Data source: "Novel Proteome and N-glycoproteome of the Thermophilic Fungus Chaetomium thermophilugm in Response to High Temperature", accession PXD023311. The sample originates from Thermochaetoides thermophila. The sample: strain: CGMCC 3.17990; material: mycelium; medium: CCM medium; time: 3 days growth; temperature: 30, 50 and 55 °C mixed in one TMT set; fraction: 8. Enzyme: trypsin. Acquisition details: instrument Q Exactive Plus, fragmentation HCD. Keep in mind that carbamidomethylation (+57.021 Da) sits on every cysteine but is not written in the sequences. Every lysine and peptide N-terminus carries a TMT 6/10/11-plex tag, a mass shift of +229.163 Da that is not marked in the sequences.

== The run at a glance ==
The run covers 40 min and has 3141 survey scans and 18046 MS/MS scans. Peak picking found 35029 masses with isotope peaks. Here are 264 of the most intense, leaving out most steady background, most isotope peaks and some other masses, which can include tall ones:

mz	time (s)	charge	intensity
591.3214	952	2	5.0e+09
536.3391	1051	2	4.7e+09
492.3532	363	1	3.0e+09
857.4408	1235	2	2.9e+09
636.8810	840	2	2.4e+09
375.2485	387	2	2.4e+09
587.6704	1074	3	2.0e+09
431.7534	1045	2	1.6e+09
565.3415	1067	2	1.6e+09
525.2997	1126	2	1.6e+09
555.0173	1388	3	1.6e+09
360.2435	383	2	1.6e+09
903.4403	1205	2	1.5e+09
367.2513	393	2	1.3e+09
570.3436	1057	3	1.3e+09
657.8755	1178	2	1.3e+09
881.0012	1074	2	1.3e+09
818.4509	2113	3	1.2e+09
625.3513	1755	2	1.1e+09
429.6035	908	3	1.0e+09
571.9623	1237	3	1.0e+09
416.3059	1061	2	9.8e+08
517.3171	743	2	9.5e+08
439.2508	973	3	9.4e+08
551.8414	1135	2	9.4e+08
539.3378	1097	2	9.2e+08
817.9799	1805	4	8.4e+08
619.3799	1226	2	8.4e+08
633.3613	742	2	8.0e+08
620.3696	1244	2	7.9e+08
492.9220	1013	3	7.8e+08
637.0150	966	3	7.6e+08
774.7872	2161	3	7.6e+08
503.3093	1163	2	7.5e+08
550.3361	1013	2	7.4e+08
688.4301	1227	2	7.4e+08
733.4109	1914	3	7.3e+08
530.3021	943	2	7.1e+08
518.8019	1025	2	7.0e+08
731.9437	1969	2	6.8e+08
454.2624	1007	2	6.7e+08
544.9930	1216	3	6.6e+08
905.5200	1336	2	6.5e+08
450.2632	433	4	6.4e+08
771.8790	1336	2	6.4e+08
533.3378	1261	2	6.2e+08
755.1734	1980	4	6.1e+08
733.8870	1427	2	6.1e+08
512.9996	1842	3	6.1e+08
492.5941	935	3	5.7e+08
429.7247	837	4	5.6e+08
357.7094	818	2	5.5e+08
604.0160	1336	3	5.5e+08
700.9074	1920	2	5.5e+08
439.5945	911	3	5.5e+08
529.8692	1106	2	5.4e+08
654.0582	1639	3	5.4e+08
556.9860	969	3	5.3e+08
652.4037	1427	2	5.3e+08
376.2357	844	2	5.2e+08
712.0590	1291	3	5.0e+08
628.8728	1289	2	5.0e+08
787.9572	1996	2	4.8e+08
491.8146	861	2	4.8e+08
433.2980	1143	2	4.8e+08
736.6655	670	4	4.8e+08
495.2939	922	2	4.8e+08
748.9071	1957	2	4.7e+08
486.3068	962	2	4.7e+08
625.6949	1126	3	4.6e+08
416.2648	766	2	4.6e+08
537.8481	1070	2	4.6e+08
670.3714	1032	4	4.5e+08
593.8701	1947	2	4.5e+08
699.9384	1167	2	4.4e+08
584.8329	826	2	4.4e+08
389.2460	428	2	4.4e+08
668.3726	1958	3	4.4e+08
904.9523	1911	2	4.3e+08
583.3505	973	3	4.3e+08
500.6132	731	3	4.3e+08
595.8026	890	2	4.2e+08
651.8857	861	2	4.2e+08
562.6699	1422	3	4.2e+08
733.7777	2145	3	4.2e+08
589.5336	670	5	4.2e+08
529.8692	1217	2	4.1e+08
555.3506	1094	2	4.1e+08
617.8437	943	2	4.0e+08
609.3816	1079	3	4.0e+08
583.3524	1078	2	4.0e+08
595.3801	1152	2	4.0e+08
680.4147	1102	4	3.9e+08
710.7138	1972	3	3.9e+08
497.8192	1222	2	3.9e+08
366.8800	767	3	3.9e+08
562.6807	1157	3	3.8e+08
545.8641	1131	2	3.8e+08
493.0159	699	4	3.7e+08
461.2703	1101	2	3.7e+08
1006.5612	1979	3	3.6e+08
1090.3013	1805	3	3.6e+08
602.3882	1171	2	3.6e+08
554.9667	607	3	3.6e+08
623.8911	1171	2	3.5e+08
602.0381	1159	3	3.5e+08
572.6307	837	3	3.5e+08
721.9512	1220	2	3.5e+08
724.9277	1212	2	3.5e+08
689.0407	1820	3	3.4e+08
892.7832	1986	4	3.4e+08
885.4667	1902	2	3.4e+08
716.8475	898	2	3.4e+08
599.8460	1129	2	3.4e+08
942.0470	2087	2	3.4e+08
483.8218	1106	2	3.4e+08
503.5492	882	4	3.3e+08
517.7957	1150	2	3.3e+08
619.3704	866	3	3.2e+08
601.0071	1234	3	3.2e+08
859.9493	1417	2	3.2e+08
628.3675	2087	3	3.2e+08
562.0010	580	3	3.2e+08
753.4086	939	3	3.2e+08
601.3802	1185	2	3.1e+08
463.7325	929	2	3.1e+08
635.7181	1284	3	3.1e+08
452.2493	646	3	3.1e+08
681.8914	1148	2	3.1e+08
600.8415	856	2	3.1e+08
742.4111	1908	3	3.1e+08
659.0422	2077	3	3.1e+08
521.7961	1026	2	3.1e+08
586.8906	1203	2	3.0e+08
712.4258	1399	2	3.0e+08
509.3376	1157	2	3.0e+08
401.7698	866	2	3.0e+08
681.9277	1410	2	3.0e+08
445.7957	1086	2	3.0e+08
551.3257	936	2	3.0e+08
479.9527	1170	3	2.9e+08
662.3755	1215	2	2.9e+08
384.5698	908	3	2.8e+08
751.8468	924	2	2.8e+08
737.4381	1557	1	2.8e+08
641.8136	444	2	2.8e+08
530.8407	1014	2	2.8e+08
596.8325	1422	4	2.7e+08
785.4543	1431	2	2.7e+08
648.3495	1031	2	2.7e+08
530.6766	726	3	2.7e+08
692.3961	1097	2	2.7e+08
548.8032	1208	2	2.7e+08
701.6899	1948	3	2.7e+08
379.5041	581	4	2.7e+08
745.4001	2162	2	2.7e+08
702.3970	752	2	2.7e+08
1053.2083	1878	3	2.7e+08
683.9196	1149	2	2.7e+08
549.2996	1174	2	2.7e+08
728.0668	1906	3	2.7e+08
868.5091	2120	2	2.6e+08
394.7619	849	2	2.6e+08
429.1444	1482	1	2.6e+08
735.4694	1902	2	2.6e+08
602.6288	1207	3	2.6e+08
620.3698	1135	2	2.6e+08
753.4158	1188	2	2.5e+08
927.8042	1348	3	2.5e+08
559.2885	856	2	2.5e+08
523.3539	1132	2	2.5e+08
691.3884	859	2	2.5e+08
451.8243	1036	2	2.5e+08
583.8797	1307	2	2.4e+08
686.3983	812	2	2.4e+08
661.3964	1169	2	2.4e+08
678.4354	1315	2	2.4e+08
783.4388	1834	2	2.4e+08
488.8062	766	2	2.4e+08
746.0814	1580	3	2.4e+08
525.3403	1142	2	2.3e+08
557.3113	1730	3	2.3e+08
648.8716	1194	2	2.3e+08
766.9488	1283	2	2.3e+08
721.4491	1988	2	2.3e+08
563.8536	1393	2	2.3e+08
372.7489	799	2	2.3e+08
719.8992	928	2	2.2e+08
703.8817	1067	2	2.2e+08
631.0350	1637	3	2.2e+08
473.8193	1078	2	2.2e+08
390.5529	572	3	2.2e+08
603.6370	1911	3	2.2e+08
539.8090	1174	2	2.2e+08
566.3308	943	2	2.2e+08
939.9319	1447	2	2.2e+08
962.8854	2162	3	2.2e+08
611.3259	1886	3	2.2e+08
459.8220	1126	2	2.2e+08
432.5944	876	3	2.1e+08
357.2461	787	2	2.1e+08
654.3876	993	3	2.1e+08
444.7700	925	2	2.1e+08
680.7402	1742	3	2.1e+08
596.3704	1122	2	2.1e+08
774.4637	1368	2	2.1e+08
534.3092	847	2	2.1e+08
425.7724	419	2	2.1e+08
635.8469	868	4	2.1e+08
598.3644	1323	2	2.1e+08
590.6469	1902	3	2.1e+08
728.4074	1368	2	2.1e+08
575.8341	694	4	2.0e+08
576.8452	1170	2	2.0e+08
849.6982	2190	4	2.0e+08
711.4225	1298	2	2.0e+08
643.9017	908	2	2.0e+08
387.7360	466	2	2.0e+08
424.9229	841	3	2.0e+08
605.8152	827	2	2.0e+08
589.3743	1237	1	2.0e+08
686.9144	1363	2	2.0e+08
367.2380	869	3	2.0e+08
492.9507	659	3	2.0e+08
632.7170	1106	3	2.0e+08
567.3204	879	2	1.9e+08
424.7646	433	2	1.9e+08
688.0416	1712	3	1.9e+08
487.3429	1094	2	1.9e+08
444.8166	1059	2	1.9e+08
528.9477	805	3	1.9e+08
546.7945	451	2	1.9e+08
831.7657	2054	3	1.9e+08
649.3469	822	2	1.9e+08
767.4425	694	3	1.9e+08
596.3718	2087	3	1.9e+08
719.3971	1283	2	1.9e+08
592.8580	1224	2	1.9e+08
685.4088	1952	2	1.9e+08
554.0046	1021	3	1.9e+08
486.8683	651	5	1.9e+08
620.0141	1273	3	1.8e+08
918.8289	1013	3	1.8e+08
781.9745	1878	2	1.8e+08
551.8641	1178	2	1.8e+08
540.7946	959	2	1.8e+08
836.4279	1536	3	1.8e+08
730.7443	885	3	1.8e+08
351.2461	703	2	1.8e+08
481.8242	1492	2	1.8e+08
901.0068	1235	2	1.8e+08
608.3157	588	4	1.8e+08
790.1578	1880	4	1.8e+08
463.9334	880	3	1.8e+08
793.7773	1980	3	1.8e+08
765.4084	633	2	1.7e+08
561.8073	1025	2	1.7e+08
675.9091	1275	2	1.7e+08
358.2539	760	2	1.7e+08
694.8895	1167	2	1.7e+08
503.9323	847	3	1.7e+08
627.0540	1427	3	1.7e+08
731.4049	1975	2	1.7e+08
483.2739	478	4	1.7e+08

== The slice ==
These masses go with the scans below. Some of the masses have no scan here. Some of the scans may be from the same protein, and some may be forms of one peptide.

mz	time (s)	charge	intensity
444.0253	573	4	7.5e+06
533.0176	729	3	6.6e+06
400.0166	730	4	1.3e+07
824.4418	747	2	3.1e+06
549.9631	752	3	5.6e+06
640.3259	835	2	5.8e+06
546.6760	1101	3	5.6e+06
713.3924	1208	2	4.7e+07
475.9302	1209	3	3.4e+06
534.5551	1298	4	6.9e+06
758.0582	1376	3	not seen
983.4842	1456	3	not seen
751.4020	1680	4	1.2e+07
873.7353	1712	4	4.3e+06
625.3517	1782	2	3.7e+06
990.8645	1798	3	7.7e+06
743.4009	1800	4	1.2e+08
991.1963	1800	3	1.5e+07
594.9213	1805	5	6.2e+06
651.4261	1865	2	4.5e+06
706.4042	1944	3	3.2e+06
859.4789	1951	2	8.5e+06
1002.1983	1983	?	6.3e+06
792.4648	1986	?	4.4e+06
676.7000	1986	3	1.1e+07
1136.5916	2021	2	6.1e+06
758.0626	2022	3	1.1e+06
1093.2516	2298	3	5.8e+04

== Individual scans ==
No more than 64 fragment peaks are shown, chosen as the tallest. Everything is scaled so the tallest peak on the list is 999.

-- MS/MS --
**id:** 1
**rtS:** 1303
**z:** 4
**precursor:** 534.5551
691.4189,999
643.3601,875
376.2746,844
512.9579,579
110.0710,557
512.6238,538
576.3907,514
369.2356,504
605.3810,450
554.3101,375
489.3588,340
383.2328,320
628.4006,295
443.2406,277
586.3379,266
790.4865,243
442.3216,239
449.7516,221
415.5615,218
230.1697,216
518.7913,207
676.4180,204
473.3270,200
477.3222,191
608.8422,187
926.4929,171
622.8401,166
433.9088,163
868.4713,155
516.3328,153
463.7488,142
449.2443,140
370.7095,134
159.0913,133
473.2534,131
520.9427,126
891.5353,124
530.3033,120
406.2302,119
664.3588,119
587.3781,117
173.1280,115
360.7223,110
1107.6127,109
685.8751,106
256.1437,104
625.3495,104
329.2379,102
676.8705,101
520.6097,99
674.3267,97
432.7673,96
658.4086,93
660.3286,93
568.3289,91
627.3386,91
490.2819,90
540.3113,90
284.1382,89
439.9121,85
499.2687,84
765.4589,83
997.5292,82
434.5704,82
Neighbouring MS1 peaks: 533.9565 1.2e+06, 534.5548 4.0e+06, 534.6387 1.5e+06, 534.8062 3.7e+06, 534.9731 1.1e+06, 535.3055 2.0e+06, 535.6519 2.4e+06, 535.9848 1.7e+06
Annotated peaks: 110.0710 [immonium H]; 159.0913 [immonium W]; 230.1697 [whole tag]; 329.2379 [b1]; 376.2746 [y1]; 383.2328 [b4^2]; 415.5615 [b9^3]; 432.7673 [b5^2]; 442.3216 [b2]; 449.2443 [b10^3]; 489.3588 [y2]; 490.2819 [b6^2]; 518.7913 [b7^2]; 520.6097 [b12^3]; 520.9427 [b12^3 13C]; 530.3033 [parent-NH3^4]; 554.3101 [b8^2]; 576.3907 [y3]; 622.8401 [b9^2]; 627.3386 [y10-H2O^2]; 628.4006 [b3]; 664.3588 [b10-H2O^2]; 676.8705 [y11-H2O^2]; 685.8751 [y11^2]; 691.4189 [y4]; 765.4589 [b4]; 790.4865 [y5]; 891.5353 [y6]; 1107.6127 [b8]
Match: VIWHVDGAHTVDSLK
Match probability: 0.99

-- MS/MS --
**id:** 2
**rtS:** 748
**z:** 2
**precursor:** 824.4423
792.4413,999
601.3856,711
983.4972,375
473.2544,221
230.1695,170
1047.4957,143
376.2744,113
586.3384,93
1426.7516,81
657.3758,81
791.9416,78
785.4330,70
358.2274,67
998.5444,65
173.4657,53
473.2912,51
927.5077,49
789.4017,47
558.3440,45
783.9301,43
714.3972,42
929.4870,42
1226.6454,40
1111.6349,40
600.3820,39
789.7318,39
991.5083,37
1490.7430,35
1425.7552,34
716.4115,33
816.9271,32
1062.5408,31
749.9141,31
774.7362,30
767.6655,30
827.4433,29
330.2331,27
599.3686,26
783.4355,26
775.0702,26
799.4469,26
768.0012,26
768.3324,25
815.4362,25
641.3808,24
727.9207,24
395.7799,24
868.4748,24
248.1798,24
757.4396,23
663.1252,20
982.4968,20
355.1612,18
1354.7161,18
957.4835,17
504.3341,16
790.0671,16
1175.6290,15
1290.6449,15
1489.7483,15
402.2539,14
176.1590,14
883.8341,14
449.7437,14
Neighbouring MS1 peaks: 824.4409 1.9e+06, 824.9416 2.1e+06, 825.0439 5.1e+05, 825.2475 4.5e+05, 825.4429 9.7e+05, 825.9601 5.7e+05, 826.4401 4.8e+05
Annotated peaks: 230.1695 [whole tag]; 330.2331 [a1]; 358.2274 [b1]; 376.2744 [y1]; 473.2544 [b2]; 504.3341 [y2]; 558.3440 [a3]; 586.3384 [b3]; 601.3856 [y3]; 657.3758 [b4]; 714.3972 [b5]; 716.4115 [y4]; 757.4396 [a6]; 785.4330 [b6]; 792.4413 [parent-CH4SO^2]; 799.4469 [y5-CH4SO]; 815.4362 [parent-H2O^2]; 868.4748 [b7-CH4SO]; 927.5077 [y7-CH4SO]; 983.4972 [b8-CH4SO]; 991.5083 [y7]; 998.5444 [y8-CH4SO]; 1047.4957 [b8]; 1062.5408 [y8]; 1111.6349 [y9-CH4SO]; 1175.6290 [y9]; 1290.6449 [y10]
Match: QDIAGAM[+15.9949]DPQK
Match probability: 0.99

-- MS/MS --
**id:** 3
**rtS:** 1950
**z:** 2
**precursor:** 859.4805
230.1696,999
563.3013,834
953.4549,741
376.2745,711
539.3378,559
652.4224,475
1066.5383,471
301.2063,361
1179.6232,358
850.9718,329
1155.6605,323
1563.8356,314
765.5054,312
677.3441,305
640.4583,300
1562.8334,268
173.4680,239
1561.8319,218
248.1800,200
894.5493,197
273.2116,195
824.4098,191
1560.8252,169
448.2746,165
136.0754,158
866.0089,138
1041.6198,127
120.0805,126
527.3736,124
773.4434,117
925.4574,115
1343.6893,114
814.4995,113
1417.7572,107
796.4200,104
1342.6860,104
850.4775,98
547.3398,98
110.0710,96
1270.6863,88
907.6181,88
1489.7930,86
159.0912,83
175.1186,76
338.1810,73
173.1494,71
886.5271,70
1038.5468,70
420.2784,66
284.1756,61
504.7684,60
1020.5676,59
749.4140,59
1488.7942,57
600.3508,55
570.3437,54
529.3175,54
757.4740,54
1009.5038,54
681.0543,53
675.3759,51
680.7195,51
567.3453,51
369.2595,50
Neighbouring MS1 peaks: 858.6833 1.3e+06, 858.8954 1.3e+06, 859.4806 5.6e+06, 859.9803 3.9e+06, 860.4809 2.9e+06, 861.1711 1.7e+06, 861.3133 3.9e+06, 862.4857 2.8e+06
Annotated peaks: 120.0805 [immonium F]; 136.0754 [immonium Y]; 230.1696 [whole tag]; 273.2116 [a1]; 301.2063 [b1]; 376.2745 [y1]; 420.2784 [a2]; 448.2746 [b2]; 539.3378 [y2]; 563.3013 [b3]; 652.4224 [y3]; 677.3441 [b4]; 765.5054 [y4]; 796.4200 [a5]; 824.4098 [b5]; 850.4775 [parent-H2O^2]; 850.9718 [parent-NH3^2]; 894.5493 [y5]; 925.4574 [a6]; 953.4549 [b6]; 1038.5468 [a7]; 1041.6198 [y6]; 1066.5383 [b7]; 1155.6605 [y7]; 1179.6232 [b8]; 1270.6863 [y8]; 1342.6860 [b9]; 1343.6893 [b9 13C]; 1417.7572 [y9]
Match: AFDNFEILYK
Match probability: 0.99

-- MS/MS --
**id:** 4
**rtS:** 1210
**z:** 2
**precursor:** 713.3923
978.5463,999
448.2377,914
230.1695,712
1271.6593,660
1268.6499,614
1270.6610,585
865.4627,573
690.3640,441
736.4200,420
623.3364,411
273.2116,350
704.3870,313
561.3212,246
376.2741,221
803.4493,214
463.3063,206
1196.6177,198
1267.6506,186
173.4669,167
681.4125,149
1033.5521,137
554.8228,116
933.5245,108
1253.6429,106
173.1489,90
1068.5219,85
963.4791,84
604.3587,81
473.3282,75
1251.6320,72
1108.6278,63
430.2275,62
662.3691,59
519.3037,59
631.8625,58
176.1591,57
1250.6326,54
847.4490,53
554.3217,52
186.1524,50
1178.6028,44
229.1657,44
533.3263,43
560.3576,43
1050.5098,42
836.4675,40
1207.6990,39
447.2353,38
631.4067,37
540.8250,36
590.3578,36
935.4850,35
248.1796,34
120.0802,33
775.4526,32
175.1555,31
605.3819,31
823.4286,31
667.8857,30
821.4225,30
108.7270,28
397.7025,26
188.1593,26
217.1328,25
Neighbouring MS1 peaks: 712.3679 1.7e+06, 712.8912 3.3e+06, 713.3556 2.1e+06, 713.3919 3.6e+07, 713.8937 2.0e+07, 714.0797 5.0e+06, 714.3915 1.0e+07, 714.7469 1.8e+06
Annotated peaks: 230.1695 [whole tag]; 376.2741 [y1]; 448.2377 [b1]; 463.3063 [y2]; 533.3263 [a2]; 561.3212 [b2]; 623.3364 [y3]; 662.3691 [a3]; 690.3640 [b3]; 704.3870 [parent-H2O^2]; 736.4200 [y4]; 775.4526 [a4]; 803.4493 [b4]; 847.4490 [y5-H2O]; 865.4627 [y5]; 935.4850 [a5]; 963.4791 [b5]; 978.5463 [y6]; 1050.5098 [b6]
Match: W[+31.9898]IEICSK
Match probability: 0.90

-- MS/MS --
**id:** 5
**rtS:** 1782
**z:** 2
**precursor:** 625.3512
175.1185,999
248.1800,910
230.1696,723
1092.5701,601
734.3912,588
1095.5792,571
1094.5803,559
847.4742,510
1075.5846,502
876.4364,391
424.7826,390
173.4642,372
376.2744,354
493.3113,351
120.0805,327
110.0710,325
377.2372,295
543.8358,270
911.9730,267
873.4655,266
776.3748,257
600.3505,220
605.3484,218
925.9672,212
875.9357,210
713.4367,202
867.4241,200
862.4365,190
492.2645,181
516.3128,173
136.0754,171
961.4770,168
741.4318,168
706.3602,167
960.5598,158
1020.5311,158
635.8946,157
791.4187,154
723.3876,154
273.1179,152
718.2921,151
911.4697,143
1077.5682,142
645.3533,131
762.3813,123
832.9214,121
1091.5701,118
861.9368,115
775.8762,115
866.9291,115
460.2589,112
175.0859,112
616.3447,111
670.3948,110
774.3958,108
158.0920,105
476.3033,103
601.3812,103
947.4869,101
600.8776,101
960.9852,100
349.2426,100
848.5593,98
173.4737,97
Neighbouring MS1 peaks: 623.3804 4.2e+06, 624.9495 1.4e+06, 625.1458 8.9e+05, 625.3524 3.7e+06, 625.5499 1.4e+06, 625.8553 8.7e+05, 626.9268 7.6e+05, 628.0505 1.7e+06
Annotated peaks: 120.0805 [immonium F]; 158.0920 [y1-NH3]; 175.1185 [y1]; 230.1696 [whole tag]; 273.1179 [y2-NH3]; 349.2426 [a1]; 377.2372 [b1]; 476.3033 [b2]; 516.3128 [y4]; 605.3484 [b3]; 616.3447 [parent-H2O^2]; 645.3533 [y5]; 734.3912 [b4]; 774.3958 [y6]; 847.4742 [b5]; 873.4655 [y7]; 960.5598 [b6]; 1075.5846 [b7]
Match: FVEELIDR
Match probability: 0.99

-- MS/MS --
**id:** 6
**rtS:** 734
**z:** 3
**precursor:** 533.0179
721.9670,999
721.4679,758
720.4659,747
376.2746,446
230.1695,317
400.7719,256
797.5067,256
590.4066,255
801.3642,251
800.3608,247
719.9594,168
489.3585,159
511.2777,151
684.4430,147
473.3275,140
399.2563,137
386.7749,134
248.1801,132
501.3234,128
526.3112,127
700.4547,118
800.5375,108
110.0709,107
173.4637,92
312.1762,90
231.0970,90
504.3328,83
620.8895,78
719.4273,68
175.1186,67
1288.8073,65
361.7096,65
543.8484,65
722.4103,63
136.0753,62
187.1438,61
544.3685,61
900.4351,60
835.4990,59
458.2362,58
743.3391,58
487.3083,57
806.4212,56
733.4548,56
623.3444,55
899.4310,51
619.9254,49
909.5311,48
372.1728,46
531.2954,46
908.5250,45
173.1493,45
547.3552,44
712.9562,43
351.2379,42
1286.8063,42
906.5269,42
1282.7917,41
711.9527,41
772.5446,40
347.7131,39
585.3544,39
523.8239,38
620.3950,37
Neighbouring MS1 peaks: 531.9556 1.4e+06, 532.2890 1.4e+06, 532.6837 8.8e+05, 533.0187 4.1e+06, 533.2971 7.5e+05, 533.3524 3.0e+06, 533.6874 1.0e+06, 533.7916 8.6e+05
Annotated peaks: 230.1695 [whole tag]; 351.2379 [b3^2]; 376.2746 [y1]; 399.2563 [y5^2]; 400.7719 [b4^2]; 487.3083 [y2-NH3]; 504.3328 [y2]; 547.3552 [b7^2]; 684.4430 [b3-NH3]; 700.4547 [y4]; 772.5446 [a4]; 797.5067 [y5]; 800.5375 [b4]
Match: GGKVPPVQK
Match probability: 0.99

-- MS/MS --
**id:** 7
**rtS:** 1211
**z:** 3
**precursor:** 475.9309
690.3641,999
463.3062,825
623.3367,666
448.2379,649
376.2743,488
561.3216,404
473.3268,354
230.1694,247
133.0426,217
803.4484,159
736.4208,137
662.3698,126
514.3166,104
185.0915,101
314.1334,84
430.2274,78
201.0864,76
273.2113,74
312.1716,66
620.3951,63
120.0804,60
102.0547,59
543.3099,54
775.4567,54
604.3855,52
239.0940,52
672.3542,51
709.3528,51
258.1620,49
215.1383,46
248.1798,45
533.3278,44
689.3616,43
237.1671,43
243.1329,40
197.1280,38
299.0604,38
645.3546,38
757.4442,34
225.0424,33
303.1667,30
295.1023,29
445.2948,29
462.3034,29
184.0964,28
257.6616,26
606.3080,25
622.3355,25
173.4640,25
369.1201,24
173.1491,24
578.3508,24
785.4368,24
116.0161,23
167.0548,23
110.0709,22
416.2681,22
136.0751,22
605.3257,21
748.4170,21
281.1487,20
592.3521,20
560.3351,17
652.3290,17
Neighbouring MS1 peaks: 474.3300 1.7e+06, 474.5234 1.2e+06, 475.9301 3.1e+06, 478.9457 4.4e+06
Same neutral mass as scan 4, in a different charge state and at about the same time. Shared peaks include that scan's b1, b2, b3, b4, y1, y2, y3 and y4.
Annotated peaks: 102.0547 [immonium E]; 133.0426 [immonium C(cam)]; 215.1383 [IE-CO internal]; 230.1694 [whole tag]; 243.1329 [IE internal]; 303.1667 [y3-H2O^2]; 312.1716 [y3^2]; 376.2743 [y1]; 445.2948 [y2-H2O]; 448.2379 [b1]; 463.3062 [y2]; 533.3278 [a2]; 543.3099 [b2-H2O]; 561.3216 [b2]; 605.3257 [y3-H2O]; 606.3080 [y3-NH3]; 623.3367 [y3]; 662.3698 [a3]; 672.3542 [b3-H2O]; 690.3641 [b3]; 736.4208 [y4]; 775.4567 [a4]; 785.4368 [b4-H2O]; 803.4484 [b4]
Match: W[+31.9898]IEICSK
Match probability: 0.90

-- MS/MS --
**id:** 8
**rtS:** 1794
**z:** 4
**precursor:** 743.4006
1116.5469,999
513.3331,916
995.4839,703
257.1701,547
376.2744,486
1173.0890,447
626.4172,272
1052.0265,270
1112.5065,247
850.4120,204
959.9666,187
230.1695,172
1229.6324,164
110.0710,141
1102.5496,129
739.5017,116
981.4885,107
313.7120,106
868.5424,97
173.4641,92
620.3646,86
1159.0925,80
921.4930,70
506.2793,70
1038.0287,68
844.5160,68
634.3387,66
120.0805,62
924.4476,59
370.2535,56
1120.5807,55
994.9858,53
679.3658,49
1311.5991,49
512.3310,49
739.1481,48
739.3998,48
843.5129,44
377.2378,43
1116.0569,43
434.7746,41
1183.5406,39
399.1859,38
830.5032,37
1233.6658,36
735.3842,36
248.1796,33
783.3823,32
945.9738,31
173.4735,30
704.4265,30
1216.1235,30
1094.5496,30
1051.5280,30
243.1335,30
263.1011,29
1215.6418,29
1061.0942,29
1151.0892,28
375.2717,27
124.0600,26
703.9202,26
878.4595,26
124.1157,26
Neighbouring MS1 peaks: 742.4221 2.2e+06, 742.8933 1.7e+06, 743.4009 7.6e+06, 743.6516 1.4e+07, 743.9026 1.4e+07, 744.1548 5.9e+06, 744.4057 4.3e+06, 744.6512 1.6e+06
Annotated peaks: 110.0710 [immonium H]; 120.0805 [immonium F]; 230.1695 [whole tag]; 243.1335 [IE internal]; 257.1701 [y2^2]; 263.1011 [DF internal]; 313.7120 [y3^2]; 370.2535 [y4^2]; 376.2744 [y1]; 377.2378 [b1]; 434.7746 [y5^2]; 506.2793 [b2]; 513.3331 [y2]; 620.3646 [y14^3]; 626.4172 [y3]; 634.3387 [b3]; 679.3658 [PRPWAA internal]; 703.9202 [y10^2]; 704.4265 [y10^2 13C]; 735.3842 [b4]; 739.1481 [parent-NH3^4]; 739.3998 [parent-NH3^4 13C]; 739.5017 [y4]; 830.5032 [y12^2]; 850.4120 [b5]; 868.5424 [y5]; 924.4476 [b13^2]; 959.9666 [b14^2]; 995.4839 [b15^2]; 1052.0265 [b16^2]; 1061.0942 [y16^2]; 1112.5065 [b7]; 1116.5469 [b17^2]; 1173.0890 [b18^2]; 1183.5406 [b8]; 1229.6324 [b19^2]; 1311.5991 [b9]
Match: FEQTDFDAQPRPWAAIELIHK
Match probability: 0.99

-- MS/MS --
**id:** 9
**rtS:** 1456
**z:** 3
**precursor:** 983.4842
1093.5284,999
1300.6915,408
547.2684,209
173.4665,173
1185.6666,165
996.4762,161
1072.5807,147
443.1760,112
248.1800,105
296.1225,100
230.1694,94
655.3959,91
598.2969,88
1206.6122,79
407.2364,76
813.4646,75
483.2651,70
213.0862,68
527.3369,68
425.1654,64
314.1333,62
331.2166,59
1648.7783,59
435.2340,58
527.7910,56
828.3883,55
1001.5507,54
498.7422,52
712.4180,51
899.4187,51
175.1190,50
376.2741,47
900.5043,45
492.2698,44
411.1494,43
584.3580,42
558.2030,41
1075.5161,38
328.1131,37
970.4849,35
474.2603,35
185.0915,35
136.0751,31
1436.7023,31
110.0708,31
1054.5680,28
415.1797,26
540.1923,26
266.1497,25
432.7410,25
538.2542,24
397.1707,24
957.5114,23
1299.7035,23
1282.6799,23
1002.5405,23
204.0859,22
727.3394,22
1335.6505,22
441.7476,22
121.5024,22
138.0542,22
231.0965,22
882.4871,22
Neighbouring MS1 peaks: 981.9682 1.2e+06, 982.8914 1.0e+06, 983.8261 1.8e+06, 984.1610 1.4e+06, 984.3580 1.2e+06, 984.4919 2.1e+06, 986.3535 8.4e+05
Annotated peaks: 136.0751 [immonium Y]; 175.1190 [y1]; 185.0915 [DP-CO internal]; 213.0862 [DP internal]; 230.1694 [whole tag]; 231.0965 [TE internal]; 266.1497 [PPA internal]; 296.1225 [PDT-H2O internal]; 314.1333 [PDT internal]; 328.1131 [DPD internal]; 331.2166 [b1]; 435.2340 [y3]; 443.1760 [PDTE internal]; 498.7422 [y8^2]; 527.3369 [b3]; 547.2684 [y9^2]; 584.3580 [b4]; 598.2969 [y4]; 655.3959 [b5]; 712.4180 [b6]; 727.3394 [y5]; 813.4646 [b7]; 828.3883 [y6]; 882.4871 [b8-H2O]; 899.4187 [y7]; 900.5043 [b8]; 996.4762 [y8]; 1001.5507 [b9]; 1054.5680 [b10-H2O]; 1072.5807 [b10]; 1075.5161 [y9-H2O]; 1093.5284 [y9]; 1185.6666 [b11]; 1206.6122 [y10]; 1282.6799 [b12-H2O]; 1300.6915 [b12]; 1335.6505 [y11]; 1436.7023 [y12]; 1648.7783 [y14]
Match: TPVGAGTSTALDPDTEIPPATEYPYR
Match probability: 0.90

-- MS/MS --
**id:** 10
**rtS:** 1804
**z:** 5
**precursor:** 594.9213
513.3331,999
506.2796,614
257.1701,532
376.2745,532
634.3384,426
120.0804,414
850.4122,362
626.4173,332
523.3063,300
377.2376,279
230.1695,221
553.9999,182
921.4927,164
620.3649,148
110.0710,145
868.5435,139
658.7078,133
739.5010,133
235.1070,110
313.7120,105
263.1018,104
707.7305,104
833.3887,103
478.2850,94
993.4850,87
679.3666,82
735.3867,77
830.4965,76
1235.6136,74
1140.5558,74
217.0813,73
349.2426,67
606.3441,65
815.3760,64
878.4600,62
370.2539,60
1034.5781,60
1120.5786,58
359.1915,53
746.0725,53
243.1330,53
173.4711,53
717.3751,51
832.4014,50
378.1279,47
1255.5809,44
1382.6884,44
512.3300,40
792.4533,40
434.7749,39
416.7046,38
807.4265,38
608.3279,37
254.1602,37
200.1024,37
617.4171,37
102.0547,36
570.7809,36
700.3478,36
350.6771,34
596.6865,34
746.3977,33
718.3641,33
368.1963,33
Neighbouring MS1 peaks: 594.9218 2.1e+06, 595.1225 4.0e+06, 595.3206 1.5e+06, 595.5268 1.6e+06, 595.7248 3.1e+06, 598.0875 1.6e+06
The same neutral mass as scan 8, at another charge and at about the same time. Shared peaks include scan 8's y3, y3^2, y4, y4^2, y5, y5^2, y12^2 and y14^3.
Annotated peaks: 102.0547 [immonium E]; 110.0710 [immonium H]; 120.0804 [immonium F]; 200.1024 [AQ internal]; 217.0813 [TD internal]; 230.1695 [whole tag]; 235.1070 [DF-CO internal]; 243.1330 [IE internal]; 254.1602 [PR internal]; 257.1701 [y2^2]; 263.1018 [DF internal]; 313.7120 [y3^2]; 349.2426 [a1]; 370.2539 [y4^2]; 376.2745 [y1]; 377.2376 [b1]; 378.1279 [DFD internal]; 434.7749 [y5^2]; 478.2850 [a2]; 506.2796 [b2]; 513.3331 [y2]; 553.9999 [y12^3]; 596.6865 [y13^3]; 606.3441 [a3]; 608.3279 [PRPWA internal]; 620.3649 [y14^3]; 626.4173 [y3]; 634.3384 [b3]; 658.7078 [y15^3]; 679.3666 [PRPWAA internal]; 707.7305 [y16^3]; 717.3751 [b4-H2O]; 718.3641 [b4-NH3]; 735.3867 [b4]; 739.5010 [y4]; 746.0725 [y17^3]; 830.4965 [y12^2]; 832.4014 [b5-H2O]; 833.3887 [b5-NH3]; 850.4122 [b5]; 868.5435 [y5]
Match: FEQTDFDAQPRPWAAIELIHK
Match probability: 0.99

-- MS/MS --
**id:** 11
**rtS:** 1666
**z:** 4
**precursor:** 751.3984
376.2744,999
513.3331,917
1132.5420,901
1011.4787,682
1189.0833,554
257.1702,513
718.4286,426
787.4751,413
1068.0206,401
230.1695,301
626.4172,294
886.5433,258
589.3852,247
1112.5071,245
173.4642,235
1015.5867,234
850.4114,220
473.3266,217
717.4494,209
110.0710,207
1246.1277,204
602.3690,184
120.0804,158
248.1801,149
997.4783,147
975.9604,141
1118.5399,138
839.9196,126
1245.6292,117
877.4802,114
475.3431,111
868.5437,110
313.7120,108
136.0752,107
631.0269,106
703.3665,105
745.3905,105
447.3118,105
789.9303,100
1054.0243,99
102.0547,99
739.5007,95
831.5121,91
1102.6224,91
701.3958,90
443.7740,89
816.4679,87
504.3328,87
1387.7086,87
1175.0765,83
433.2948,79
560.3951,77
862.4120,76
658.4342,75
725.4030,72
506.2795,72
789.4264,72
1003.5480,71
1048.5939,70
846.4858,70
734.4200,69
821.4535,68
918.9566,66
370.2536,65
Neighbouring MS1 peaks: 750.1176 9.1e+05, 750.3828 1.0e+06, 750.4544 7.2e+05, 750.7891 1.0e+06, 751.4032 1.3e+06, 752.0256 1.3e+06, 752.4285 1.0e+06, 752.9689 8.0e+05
Against scan 8, this peptide measures about 31.99 Da heavier. The peaks in common include that scan's y1, y2, y2^2, y3, y3^2, y4, y4^2 and y5. Moved by the same mass, divided by the ion's charge: that scan's b14^2 to 975.9604, b15^2 to 1011.4787, b16^2 to 1068.0206, b17^2 to 1132.5420, b18^2 to 1189.0833.
Annotated peaks: 102.0547 [immonium E]; 110.0710 [immonium H]; 120.0804 [immonium F]; 230.1695 [whole tag]; 257.1702 [y2^2]; 313.7120 [y3^2]; 370.2536 [y4^2]; 376.2744 [y1]; 506.2795 [b2]; 513.3331 [y2]; 626.4172 [y3]; 631.0269 [y14^3]; 739.5007 [y4]; 846.4858 [y12^2]; 850.4114 [b5]; 868.5437 [y5]; 975.9604 [b14^2]; 997.4783 [b6]; 1003.5480 [y15^2]; 1011.4787 [b15^2]; 1068.0206 [b16^2]; 1112.5071 [b7]; 1132.5420 [b17^2]; 1189.0833 [b18^2]; 1245.6292 [b19^2]; 1246.1277 [b19^2 13C]
Match: FEQTDFDAQPRPW[+31.9898]AAIELIHK
Match probability: 0.80
Not ruled out: another sequence or form, probability 0.20

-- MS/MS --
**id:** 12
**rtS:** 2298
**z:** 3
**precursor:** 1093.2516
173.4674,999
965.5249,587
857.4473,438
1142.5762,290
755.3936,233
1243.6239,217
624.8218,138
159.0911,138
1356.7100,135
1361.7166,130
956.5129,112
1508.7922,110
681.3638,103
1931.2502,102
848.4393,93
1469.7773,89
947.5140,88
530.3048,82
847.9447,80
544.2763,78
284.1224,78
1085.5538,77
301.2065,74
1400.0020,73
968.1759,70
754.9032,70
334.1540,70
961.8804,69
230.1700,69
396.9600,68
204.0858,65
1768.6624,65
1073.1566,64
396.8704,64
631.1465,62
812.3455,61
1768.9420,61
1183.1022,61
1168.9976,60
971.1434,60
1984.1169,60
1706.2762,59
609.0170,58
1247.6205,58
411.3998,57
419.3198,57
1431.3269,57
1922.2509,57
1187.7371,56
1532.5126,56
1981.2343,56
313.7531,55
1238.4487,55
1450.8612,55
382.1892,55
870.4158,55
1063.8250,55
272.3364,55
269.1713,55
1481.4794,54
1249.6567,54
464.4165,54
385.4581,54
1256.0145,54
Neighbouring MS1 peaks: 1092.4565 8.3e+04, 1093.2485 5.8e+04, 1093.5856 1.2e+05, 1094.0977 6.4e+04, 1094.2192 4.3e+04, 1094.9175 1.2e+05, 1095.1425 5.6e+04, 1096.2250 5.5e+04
Annotated peaks: 159.0911 [immonium W]; 230.1700 [whole tag]; 284.1224 [PEG internal]; 301.2065 [b1]; 334.1540 [FW internal]; 530.3048 [y4]; 544.2763 [PEGLF internal]; 755.3936 [b6]; 857.4473 [y7]; 947.5140 [b8-H2O]; 956.5129 [y8]; 965.5249 [b8]; 1085.5538 [y9]; 1142.5762 [y10]; 1243.6239 [y11]; 1356.7100 [y12]; 1361.7166 [b12]; 1469.7773 [y13]; 1508.7922 [b13]; 1768.9420 [y15]
Match: APGGNEPLPEGLFWLLLTGEVPTEQQVR isolated at M+1
Match probability: 0.90

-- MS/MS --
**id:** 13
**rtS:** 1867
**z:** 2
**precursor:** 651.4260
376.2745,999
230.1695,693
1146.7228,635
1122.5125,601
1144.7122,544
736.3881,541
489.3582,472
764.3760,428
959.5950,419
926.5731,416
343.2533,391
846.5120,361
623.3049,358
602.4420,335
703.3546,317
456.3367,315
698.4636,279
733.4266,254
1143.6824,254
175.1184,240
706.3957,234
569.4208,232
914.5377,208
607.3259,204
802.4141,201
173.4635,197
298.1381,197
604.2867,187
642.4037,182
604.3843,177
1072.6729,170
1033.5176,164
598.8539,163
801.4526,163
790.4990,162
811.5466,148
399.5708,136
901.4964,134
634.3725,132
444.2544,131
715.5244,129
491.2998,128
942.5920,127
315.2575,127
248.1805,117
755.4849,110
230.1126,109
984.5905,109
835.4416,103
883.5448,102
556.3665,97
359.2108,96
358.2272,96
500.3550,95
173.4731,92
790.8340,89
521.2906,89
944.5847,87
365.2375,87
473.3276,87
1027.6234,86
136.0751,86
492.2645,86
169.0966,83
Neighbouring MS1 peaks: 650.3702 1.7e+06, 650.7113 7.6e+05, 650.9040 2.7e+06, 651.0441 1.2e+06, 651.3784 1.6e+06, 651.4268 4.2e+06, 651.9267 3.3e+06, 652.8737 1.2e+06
Annotated peaks: 230.1695 [whole tag]; 315.2575 [a1]; 343.2533 [b1]; 376.2745 [y1]; 456.3367 [b2]; 491.2998 [y2]; 569.4208 [b3]; 604.3843 [y3]; 698.4636 [b4]; 733.4266 [y4]; 811.5466 [b5]; 846.5120 [y5]; 926.5731 [b6]; 959.5950 [y6]
Match: LLLELDK
Match probability: 0.99

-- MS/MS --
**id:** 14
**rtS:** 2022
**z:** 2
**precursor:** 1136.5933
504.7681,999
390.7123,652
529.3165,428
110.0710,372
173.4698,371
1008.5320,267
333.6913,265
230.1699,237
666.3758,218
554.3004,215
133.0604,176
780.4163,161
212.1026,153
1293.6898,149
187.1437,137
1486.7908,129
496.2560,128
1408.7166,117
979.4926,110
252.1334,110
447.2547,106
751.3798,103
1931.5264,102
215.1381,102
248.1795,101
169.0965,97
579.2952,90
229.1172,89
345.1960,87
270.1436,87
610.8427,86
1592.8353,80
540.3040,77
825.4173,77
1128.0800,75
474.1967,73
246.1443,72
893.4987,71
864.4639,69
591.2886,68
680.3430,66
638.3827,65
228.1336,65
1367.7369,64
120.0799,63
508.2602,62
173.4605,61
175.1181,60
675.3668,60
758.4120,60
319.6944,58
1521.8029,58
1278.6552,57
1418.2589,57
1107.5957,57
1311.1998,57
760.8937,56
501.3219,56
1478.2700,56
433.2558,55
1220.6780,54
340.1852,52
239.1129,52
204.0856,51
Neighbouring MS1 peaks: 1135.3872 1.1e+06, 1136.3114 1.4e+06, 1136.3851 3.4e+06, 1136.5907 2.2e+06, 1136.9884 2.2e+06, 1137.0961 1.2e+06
Annotated peaks: 120.0799 [immonium F]; 175.1181 [y1]; 230.1699 [whole tag]; 345.1960 [b1]; 508.2602 [b2]; 579.2952 [b3]; 680.3430 [b4]; 751.3798 [b5]; 864.4639 [b6]; 979.4926 [b7]; 1128.0800 [parent-NH3^2]; 1293.6898 [y11]; 1408.7166 [y12]; 1521.8029 [y13]; 1592.8353 [y14]
Match: DYATAIDFYTQAIAINPR
Match probability: 0.90

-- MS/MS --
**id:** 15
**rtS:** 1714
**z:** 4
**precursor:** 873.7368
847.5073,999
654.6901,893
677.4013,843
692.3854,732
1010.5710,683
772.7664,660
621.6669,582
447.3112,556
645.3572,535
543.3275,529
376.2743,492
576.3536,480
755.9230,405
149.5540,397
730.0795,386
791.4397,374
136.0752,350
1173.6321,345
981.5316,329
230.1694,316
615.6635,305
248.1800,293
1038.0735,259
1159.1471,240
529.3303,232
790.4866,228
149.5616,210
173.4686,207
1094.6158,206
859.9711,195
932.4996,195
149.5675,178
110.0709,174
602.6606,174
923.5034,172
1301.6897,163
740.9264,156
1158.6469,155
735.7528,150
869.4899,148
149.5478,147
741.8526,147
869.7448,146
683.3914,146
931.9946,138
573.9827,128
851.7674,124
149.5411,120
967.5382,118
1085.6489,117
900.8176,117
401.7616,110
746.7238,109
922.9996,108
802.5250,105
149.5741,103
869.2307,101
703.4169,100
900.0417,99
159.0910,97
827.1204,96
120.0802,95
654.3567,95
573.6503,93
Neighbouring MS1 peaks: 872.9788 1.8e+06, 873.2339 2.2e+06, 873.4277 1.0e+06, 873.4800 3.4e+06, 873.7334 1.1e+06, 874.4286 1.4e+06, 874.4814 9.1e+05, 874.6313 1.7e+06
Annotated peaks: 110.0709 [immonium H]; 136.0752 [immonium Y]; 159.0910 [immonium W]; 230.1694 [whole tag]; 376.2743 [y1]; 401.7616 [b3^2]; 447.3112 [y2]; 543.3275 [b5^2]; 573.6503 [b11^3]; 573.9827 [b11^3 13C]; 576.3536 [y3]; 602.6606 [b12^3]; 621.6669 [b13^3]; 654.6901 [b14^3]; 677.4013 [y4]; 692.3854 [b15^3]; 730.0795 [b16^3]; 755.9230 [b9^2]; 772.7664 [b17^3]; 790.4866 [y5]; 791.4397 [b10^2]; 802.5250 [b3]; 827.1204 [b18^3]; 847.5073 [y6]; 859.9711 [b11^2]; 922.9996 [b13-H2O^2]; 923.5034 [b13-H2O^2 13C]; 931.9946 [b13^2]; 932.4996 [b13^2 13C]; 981.5316 [b14^2]; 1010.5710 [y7]; 1038.0735 [b15^2]; 1085.6489 [b5]; 1094.6158 [b16^2]; 1158.6469 [b17^2]; 1159.1471 [b17^2 13C]; 1173.6321 [y8]; 1301.6897 [y9]
Match: TKNPWPNVDAHSGVLLQYYGLTEAK isolated at M+3
Match probability: 0.99

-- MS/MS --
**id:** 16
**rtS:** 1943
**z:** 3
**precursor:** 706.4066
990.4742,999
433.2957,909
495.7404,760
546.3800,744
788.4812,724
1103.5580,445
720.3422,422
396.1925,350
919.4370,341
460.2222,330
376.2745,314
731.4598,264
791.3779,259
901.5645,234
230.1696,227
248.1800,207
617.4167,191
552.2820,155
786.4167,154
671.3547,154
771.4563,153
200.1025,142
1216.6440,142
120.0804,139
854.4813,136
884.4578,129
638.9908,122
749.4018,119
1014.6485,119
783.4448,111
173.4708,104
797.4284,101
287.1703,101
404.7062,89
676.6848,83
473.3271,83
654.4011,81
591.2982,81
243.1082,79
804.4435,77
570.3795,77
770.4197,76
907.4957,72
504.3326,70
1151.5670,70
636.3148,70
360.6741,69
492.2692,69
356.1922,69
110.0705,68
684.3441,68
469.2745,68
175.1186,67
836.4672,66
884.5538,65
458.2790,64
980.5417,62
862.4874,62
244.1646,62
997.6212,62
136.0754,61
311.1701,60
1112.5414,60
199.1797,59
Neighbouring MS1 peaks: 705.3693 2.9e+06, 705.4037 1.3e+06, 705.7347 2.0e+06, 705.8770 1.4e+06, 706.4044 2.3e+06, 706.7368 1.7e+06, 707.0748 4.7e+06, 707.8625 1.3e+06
Annotated peaks: 200.1025 [AQ internal]; 230.1696 [whole tag]; 243.1082 [GNA internal]; 356.1922 [LGNA internal]; 376.2745 [y1]; 433.2957 [y2]; 546.3800 [y3]; 591.2982 [b3]; 617.4167 [y4]; 720.3422 [b4]; 731.4598 [y5]; 771.4563 [y6-NH3]; 788.4812 [y6]; 791.3779 [b5]; 901.5645 [y7]; 919.4370 [b6]; 990.4742 [b7]; 997.6212 [y8-NH3]; 1014.6485 [y8]; 1103.5580 [b8]; 1216.6440 [b9]
Match: TEMEAQAILLGNAIGK
Match probability: 0.99

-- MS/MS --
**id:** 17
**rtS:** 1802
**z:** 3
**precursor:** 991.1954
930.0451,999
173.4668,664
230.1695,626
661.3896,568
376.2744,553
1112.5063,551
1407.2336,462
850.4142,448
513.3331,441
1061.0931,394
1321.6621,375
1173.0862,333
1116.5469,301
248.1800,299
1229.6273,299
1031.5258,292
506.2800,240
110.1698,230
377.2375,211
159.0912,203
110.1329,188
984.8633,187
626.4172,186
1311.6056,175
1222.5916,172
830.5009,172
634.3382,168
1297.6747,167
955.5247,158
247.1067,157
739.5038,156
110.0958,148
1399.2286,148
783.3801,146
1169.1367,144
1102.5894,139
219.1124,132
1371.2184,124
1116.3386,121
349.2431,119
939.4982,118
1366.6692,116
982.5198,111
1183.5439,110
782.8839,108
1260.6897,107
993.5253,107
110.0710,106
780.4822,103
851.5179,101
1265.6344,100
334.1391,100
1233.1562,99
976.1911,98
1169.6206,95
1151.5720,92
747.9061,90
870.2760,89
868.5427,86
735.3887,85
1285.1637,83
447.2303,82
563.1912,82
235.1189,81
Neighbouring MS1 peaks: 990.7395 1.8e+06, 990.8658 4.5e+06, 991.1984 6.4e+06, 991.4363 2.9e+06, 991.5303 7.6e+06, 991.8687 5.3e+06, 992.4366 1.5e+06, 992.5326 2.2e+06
Annotated peaks: 110.0710 [immonium H]; 159.0912 [immonium W]; 230.1695 [whole tag]; 334.1391 [FDA internal]; 349.2431 [a1]; 376.2744 [y1]; 377.2375 [b1]; 506.2800 [b2]; 513.3331 [y2]; 626.4172 [y3]; 634.3382 [b3]; 735.3887 [b4]; 739.5038 [y4]; 782.8839 [b11^2]; 783.3801 [b11^2 13C]; 830.5009 [y12^2]; 850.4142 [b5]; 851.5179 [y5-NH3]; 868.5427 [y5]; 930.0451 [y14^2]; 984.8633 [parent-H2O^3]; 1061.0931 [y16^2]; 1112.5063 [b7]; 1116.5469 [b17^2]; 1169.1367 [y18^2]; 1173.0862 [b18^2]; 1183.5439 [b8]; 1229.6273 [b19^2]; 1233.1562 [y19^2]; 1297.6747 [y20^2]; 1311.6056 [b9]
Match: FEQTDFDAQPRPWAAIELIHK isolated at M+1
Match probability: 0.99

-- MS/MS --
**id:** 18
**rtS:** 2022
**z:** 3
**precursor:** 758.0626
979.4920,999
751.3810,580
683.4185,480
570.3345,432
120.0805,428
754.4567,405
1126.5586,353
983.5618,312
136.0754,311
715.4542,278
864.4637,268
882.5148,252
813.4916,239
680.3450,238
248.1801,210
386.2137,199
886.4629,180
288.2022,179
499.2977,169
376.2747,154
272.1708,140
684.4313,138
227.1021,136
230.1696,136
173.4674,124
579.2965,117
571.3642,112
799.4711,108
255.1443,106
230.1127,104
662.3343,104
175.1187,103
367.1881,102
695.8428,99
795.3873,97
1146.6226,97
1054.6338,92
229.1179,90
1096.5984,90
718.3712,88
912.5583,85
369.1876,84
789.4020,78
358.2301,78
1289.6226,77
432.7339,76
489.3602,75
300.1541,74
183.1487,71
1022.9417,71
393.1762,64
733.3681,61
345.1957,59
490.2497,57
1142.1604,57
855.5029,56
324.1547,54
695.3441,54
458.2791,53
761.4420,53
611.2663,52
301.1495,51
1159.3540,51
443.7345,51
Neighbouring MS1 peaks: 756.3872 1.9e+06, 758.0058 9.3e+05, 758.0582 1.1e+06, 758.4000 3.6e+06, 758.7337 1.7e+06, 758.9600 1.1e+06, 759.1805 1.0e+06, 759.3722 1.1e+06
The same neutral mass as scan 14, in a different charge state and at about the same time. Recurring here: scan 14's b1, b3, b4, b5, b6, b7 and y1.
Annotated peaks: 120.0805 [immonium F]; 136.0754 [immonium Y]; 175.1187 [y1]; 229.1179 [ID internal]; 230.1127 [TQ internal]; 230.1696 [whole tag]; 255.1443 [y2-NH3]; 272.1708 [y2]; 300.1541 [AID internal]; 301.1495 [TQA internal]; 345.1957 [b1]; 369.1876 [y3-NH3]; 386.2137 [y3]; 393.1762 [YTQ internal]; 490.2497 [b2-H2O]; 499.2977 [y4]; 570.3345 [y5]; 579.2965 [b3]; 662.3343 [b4-H2O]; 680.3450 [b4]; 683.4185 [y6]; 733.3681 [b5-H2O]; 751.3810 [b5]; 754.4567 [y7]; 864.4637 [b6]; 882.5148 [y8]; 979.4920 [b7]; 983.5618 [y9]; 1126.5586 [b8]; 1146.6226 [y10]; 1289.6226 [b9]
Match: DYATAIDFYTQAIAINPR
Match probability: 0.99

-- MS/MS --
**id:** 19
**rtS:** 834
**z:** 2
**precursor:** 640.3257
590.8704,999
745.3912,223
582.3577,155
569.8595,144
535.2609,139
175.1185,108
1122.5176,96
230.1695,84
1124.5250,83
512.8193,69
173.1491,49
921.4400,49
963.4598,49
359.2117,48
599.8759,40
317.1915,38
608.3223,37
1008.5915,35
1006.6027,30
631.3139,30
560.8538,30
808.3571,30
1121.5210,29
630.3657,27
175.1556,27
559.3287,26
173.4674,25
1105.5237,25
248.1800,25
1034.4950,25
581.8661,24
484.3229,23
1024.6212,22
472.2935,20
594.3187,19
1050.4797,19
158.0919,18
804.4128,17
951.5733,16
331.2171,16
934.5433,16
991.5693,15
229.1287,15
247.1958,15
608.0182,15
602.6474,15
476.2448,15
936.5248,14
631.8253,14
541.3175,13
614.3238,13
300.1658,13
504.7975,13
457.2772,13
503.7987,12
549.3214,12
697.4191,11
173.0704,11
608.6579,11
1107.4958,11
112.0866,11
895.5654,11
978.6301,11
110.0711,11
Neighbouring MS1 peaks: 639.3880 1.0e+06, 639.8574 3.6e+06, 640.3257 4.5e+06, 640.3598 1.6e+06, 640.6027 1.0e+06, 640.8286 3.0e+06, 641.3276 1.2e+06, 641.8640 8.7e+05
Annotated peaks: 112.0866 [immonium R-NH3]; 158.0919 [y1-NH3]; 175.1185 [y1]; 229.1287 [y2-NH3]; 230.1695 [whole tag]; 300.1658 [y3-NH3]; 317.1915 [y3]; 331.2171 [a1]; 359.2117 [b1]; 472.2935 [b2]; 535.2609 [y4]; 541.3175 [b3-H2O]; 559.3287 [b3]; 630.3657 [b4]; 745.3912 [b5]; 808.3571 [y7]; 921.4400 [y8]; 963.4598 [b6]; 1034.4950 [b7]; 1105.5237 [b8]
Match: ELSADW[+31.9898]AAR
Match probability: 0.90

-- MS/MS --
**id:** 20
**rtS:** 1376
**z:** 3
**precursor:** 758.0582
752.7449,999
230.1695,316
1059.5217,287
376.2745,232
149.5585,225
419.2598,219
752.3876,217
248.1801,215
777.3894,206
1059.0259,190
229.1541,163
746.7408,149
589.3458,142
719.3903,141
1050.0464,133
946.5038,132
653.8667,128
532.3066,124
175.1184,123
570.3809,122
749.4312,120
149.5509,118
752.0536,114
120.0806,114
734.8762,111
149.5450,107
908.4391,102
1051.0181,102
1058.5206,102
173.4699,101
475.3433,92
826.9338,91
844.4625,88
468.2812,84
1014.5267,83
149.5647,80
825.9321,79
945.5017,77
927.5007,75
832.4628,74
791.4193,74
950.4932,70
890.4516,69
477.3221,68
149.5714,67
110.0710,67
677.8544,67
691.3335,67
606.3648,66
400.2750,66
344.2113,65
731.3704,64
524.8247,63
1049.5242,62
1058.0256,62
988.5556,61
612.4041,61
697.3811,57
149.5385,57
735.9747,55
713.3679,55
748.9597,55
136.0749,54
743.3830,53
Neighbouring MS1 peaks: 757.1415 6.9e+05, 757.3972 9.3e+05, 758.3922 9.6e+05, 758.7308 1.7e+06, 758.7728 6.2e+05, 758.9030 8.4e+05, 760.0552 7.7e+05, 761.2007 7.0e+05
Annotated peaks: -
Match: unknown

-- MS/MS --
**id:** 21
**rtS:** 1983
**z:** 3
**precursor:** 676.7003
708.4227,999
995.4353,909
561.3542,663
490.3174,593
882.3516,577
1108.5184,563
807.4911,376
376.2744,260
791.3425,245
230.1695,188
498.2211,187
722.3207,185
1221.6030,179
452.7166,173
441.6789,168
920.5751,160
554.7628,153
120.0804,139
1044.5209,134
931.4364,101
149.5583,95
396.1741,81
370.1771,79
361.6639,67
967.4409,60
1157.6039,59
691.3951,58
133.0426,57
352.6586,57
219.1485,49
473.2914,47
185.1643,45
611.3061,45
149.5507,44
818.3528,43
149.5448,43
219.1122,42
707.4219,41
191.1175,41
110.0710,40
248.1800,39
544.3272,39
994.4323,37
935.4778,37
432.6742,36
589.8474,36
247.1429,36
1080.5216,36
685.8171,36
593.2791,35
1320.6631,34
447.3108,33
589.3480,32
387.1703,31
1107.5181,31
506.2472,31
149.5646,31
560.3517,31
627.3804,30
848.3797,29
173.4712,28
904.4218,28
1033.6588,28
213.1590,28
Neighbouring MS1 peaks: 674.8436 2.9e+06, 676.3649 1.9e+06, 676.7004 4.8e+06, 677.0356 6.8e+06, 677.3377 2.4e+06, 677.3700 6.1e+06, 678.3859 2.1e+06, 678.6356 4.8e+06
Annotated peaks: 120.0804 [immonium F]; 133.0426 [immonium C(cam)]; 185.1643 [LV-CO internal]; 191.1175 [FA-CO internal]; 213.1590 [LV internal]; 219.1122 [FA internal]; 219.1485 [VF-CO internal]; 230.1695 [whole tag]; 247.1429 [VF internal]; 376.2744 [y1]; 473.2914 [y2-NH3]; 490.3174 [y2]; 506.2472 [b2]; 544.3272 [y3-NH3]; 561.3542 [y3]; 593.2791 [b3]; 691.3951 [y4-NH3]; 708.4227 [y4]; 722.3207 [b4]; 807.4911 [y5]; 818.3528 [b5-CH4SO]; 882.3516 [b5]; 920.5751 [y6]; 931.4364 [b6-CH4SO]; 967.4409 [a6]; 995.4353 [b6]; 1033.6588 [y7]; 1044.5209 [b7-CH4SO]; 1080.5216 [a7]; 1108.5184 [b7]; 1157.6039 [b8-CH4SO]; 1221.6030 [b8]; 1320.6631 [b9]
Match: EM[+15.9949]SECLLLVFANK
Match probability: 0.99

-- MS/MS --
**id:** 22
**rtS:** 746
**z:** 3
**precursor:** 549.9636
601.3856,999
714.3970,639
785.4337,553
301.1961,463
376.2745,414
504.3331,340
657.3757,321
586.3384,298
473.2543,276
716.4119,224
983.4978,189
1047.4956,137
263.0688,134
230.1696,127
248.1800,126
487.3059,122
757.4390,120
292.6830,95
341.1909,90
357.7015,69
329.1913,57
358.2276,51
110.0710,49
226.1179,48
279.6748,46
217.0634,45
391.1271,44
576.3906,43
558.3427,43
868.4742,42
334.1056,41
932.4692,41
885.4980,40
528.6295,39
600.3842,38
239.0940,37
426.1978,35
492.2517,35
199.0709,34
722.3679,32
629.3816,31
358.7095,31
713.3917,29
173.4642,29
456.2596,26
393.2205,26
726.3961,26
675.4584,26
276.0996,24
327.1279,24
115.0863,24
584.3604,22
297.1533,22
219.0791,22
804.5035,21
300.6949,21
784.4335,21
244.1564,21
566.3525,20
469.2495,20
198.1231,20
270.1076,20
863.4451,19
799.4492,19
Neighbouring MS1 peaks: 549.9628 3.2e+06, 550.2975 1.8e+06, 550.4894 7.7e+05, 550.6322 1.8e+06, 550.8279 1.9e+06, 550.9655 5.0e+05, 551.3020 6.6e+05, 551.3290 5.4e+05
Same neutral mass as scan 2, at another charge and at about the same time. Recurring here: that scan's b4, b5, b6, b8, y1, y2, y3 and y4.
Annotated peaks: 198.1231 [PQ-CO internal]; 219.0791 [AM[+15.9949] internal]; 226.1179 [PQ internal]; 230.1696 [whole tag]; 244.1564 [y2-NH3^2]; 263.0688 [M[+15.9949]D internal]; 276.0996 [GAM[+15.9949] internal]; 292.6830 [y3-NH3^2]; 301.1961 [y3^2]; 334.1056 [AM[+15.9949]D internal]; 358.2276 [b1]; 358.7095 [y4^2]; 376.2745 [y1]; 391.1271 [GAM[+15.9949]D internal]; 473.2543 [b2]; 487.3059 [y2-NH3]; 504.3331 [y2]; 528.6295 [parent-CH4SO^3]; 558.3427 [a3]; 584.3604 [y3-NH3]; 586.3384 [b3]; 601.3856 [y3]; 629.3816 [a4]; 657.3757 [b4]; 714.3970 [b5]; 716.4119 [y4]; 757.4390 [a6]; 785.4337 [b6]; 799.4492 [y5-CH4SO]; 863.4451 [y5]; 868.4742 [b7-CH4SO]; 932.4692 [b7]; 983.4978 [b8-CH4SO]; 1047.4956 [b8]
Match: QDIAGAM[+15.9949]DPQK
Match probability: 0.99

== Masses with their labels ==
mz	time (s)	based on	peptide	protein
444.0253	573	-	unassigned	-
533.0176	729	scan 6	GGKVPPVQK	Citrate synthase (G0S029)
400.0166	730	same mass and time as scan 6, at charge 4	GGKVPPVQK	Citrate synthase (G0S029)
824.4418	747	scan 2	QDIAGAM[+15.9949]DPQK	Putative ADP-ribosylation factor (G0SAD1)
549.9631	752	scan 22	QDIAGAM[+15.9949]DPQK	Putative ADP-ribosylation factor (G0SAD1)
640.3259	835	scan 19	ELSADW[+31.9898]AAR	Citrate synthase (G0S029)
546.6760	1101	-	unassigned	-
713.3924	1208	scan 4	W[+31.9898]IEICSK	Citrate synthase (G0S029)
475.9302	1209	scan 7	W[+31.9898]IEICSK	Citrate synthase (G0S029)
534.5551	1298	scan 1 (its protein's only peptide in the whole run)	VIWHVDGAHTVDSLK	Folylpolyglutamate synthase (G0SHY7) (rests on one peptide)
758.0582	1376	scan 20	unassigned	-
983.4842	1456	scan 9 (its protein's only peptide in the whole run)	TPVGAGTSTALDPDTEIPPATEYPYR	SH3 domain-containing protein (G0S0M9) (rests on one peptide)
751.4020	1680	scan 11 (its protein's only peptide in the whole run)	FEQTDFDAQPRPW[+31.9898]AAIELIHK (uncertain)	NADH-ubiquinone oxidoreductase-like protein (G0S6J1), if the peptide is right (rests on one peptide)
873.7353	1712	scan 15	TKNPWPNVDAHSGVLLQYYGLTEAK isolated at M+3	Citrate synthase (G0S029)
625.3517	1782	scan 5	FVEELIDR	Citrate synthase (G0S029)
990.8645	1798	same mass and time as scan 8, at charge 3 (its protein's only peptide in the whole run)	FEQTDFDAQPRPWAAIELIHK	NADH-ubiquinone oxidoreductase-like protein (G0S6J1) (rests on one peptide)
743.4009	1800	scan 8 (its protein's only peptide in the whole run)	FEQTDFDAQPRPWAAIELIHK	NADH-ubiquinone oxidoreductase-like protein (G0S6J1) (rests on one peptide)
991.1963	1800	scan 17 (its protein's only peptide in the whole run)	FEQTDFDAQPRPWAAIELIHK isolated at M+1	NADH-ubiquinone oxidoreductase-like protein (G0S6J1) (rests on one peptide)
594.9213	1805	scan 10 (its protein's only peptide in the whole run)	FEQTDFDAQPRPWAAIELIHK	NADH-ubiquinone oxidoreductase-like protein (G0S6J1) (rests on one peptide)
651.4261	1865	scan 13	LLLELDK	NUP120
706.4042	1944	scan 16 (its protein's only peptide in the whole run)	TEMEAQAILLGNAIGK	Hypercellular protein hypA-like protein (G0S7H7) (rests on one peptide)
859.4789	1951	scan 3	AFDNFEILYK	NUP120
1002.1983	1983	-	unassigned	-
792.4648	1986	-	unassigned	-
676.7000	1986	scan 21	EM[+15.9949]SECLLLVFANK	Putative ADP-ribosylation factor (G0SAD1)
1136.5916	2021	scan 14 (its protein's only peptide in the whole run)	DYATAIDFYTQAIAINPR	Small glutamine-rich tetratricopeptide repeat-containing protein 2-like protein (G0S4K2) (rests on one peptide)
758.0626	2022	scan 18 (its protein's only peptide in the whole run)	DYATAIDFYTQAIAINPR	Small glutamine-rich tetratricopeptide repeat-containing protein 2-like protein (G0S4K2) (rests on one peptide)
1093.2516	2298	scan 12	APGGNEPLPEGLFWLLLTGEVPTEQQVR isolated at M+1	Citrate synthase (G0S029)

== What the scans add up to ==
- Scans 2, 21 and 22: 2 peptides of Putative ADP-ribosylation factor (CTHT_0041850, G0SAD1, Chaetomium thermophilum). These scans cover residues 117-140 of its 188 residues.
- Scans 3 and 13: 2 peptides of Nucleoporin NUP120 (NUP120, G0S0E7, Chaetomium thermophilum). These scans cover residues 2-11 and 537-543 of its 1262 residues.
- Scans 4, 5, 6, 7, 12, 15 and 19: 6 peptides of Citrate synthase (CTHT_0008530, G0S029, Chaetomium thermophilum). These scans cover residues 117-153, 159-166, 232-240, 403-427 and 466-472 of its 473 residues.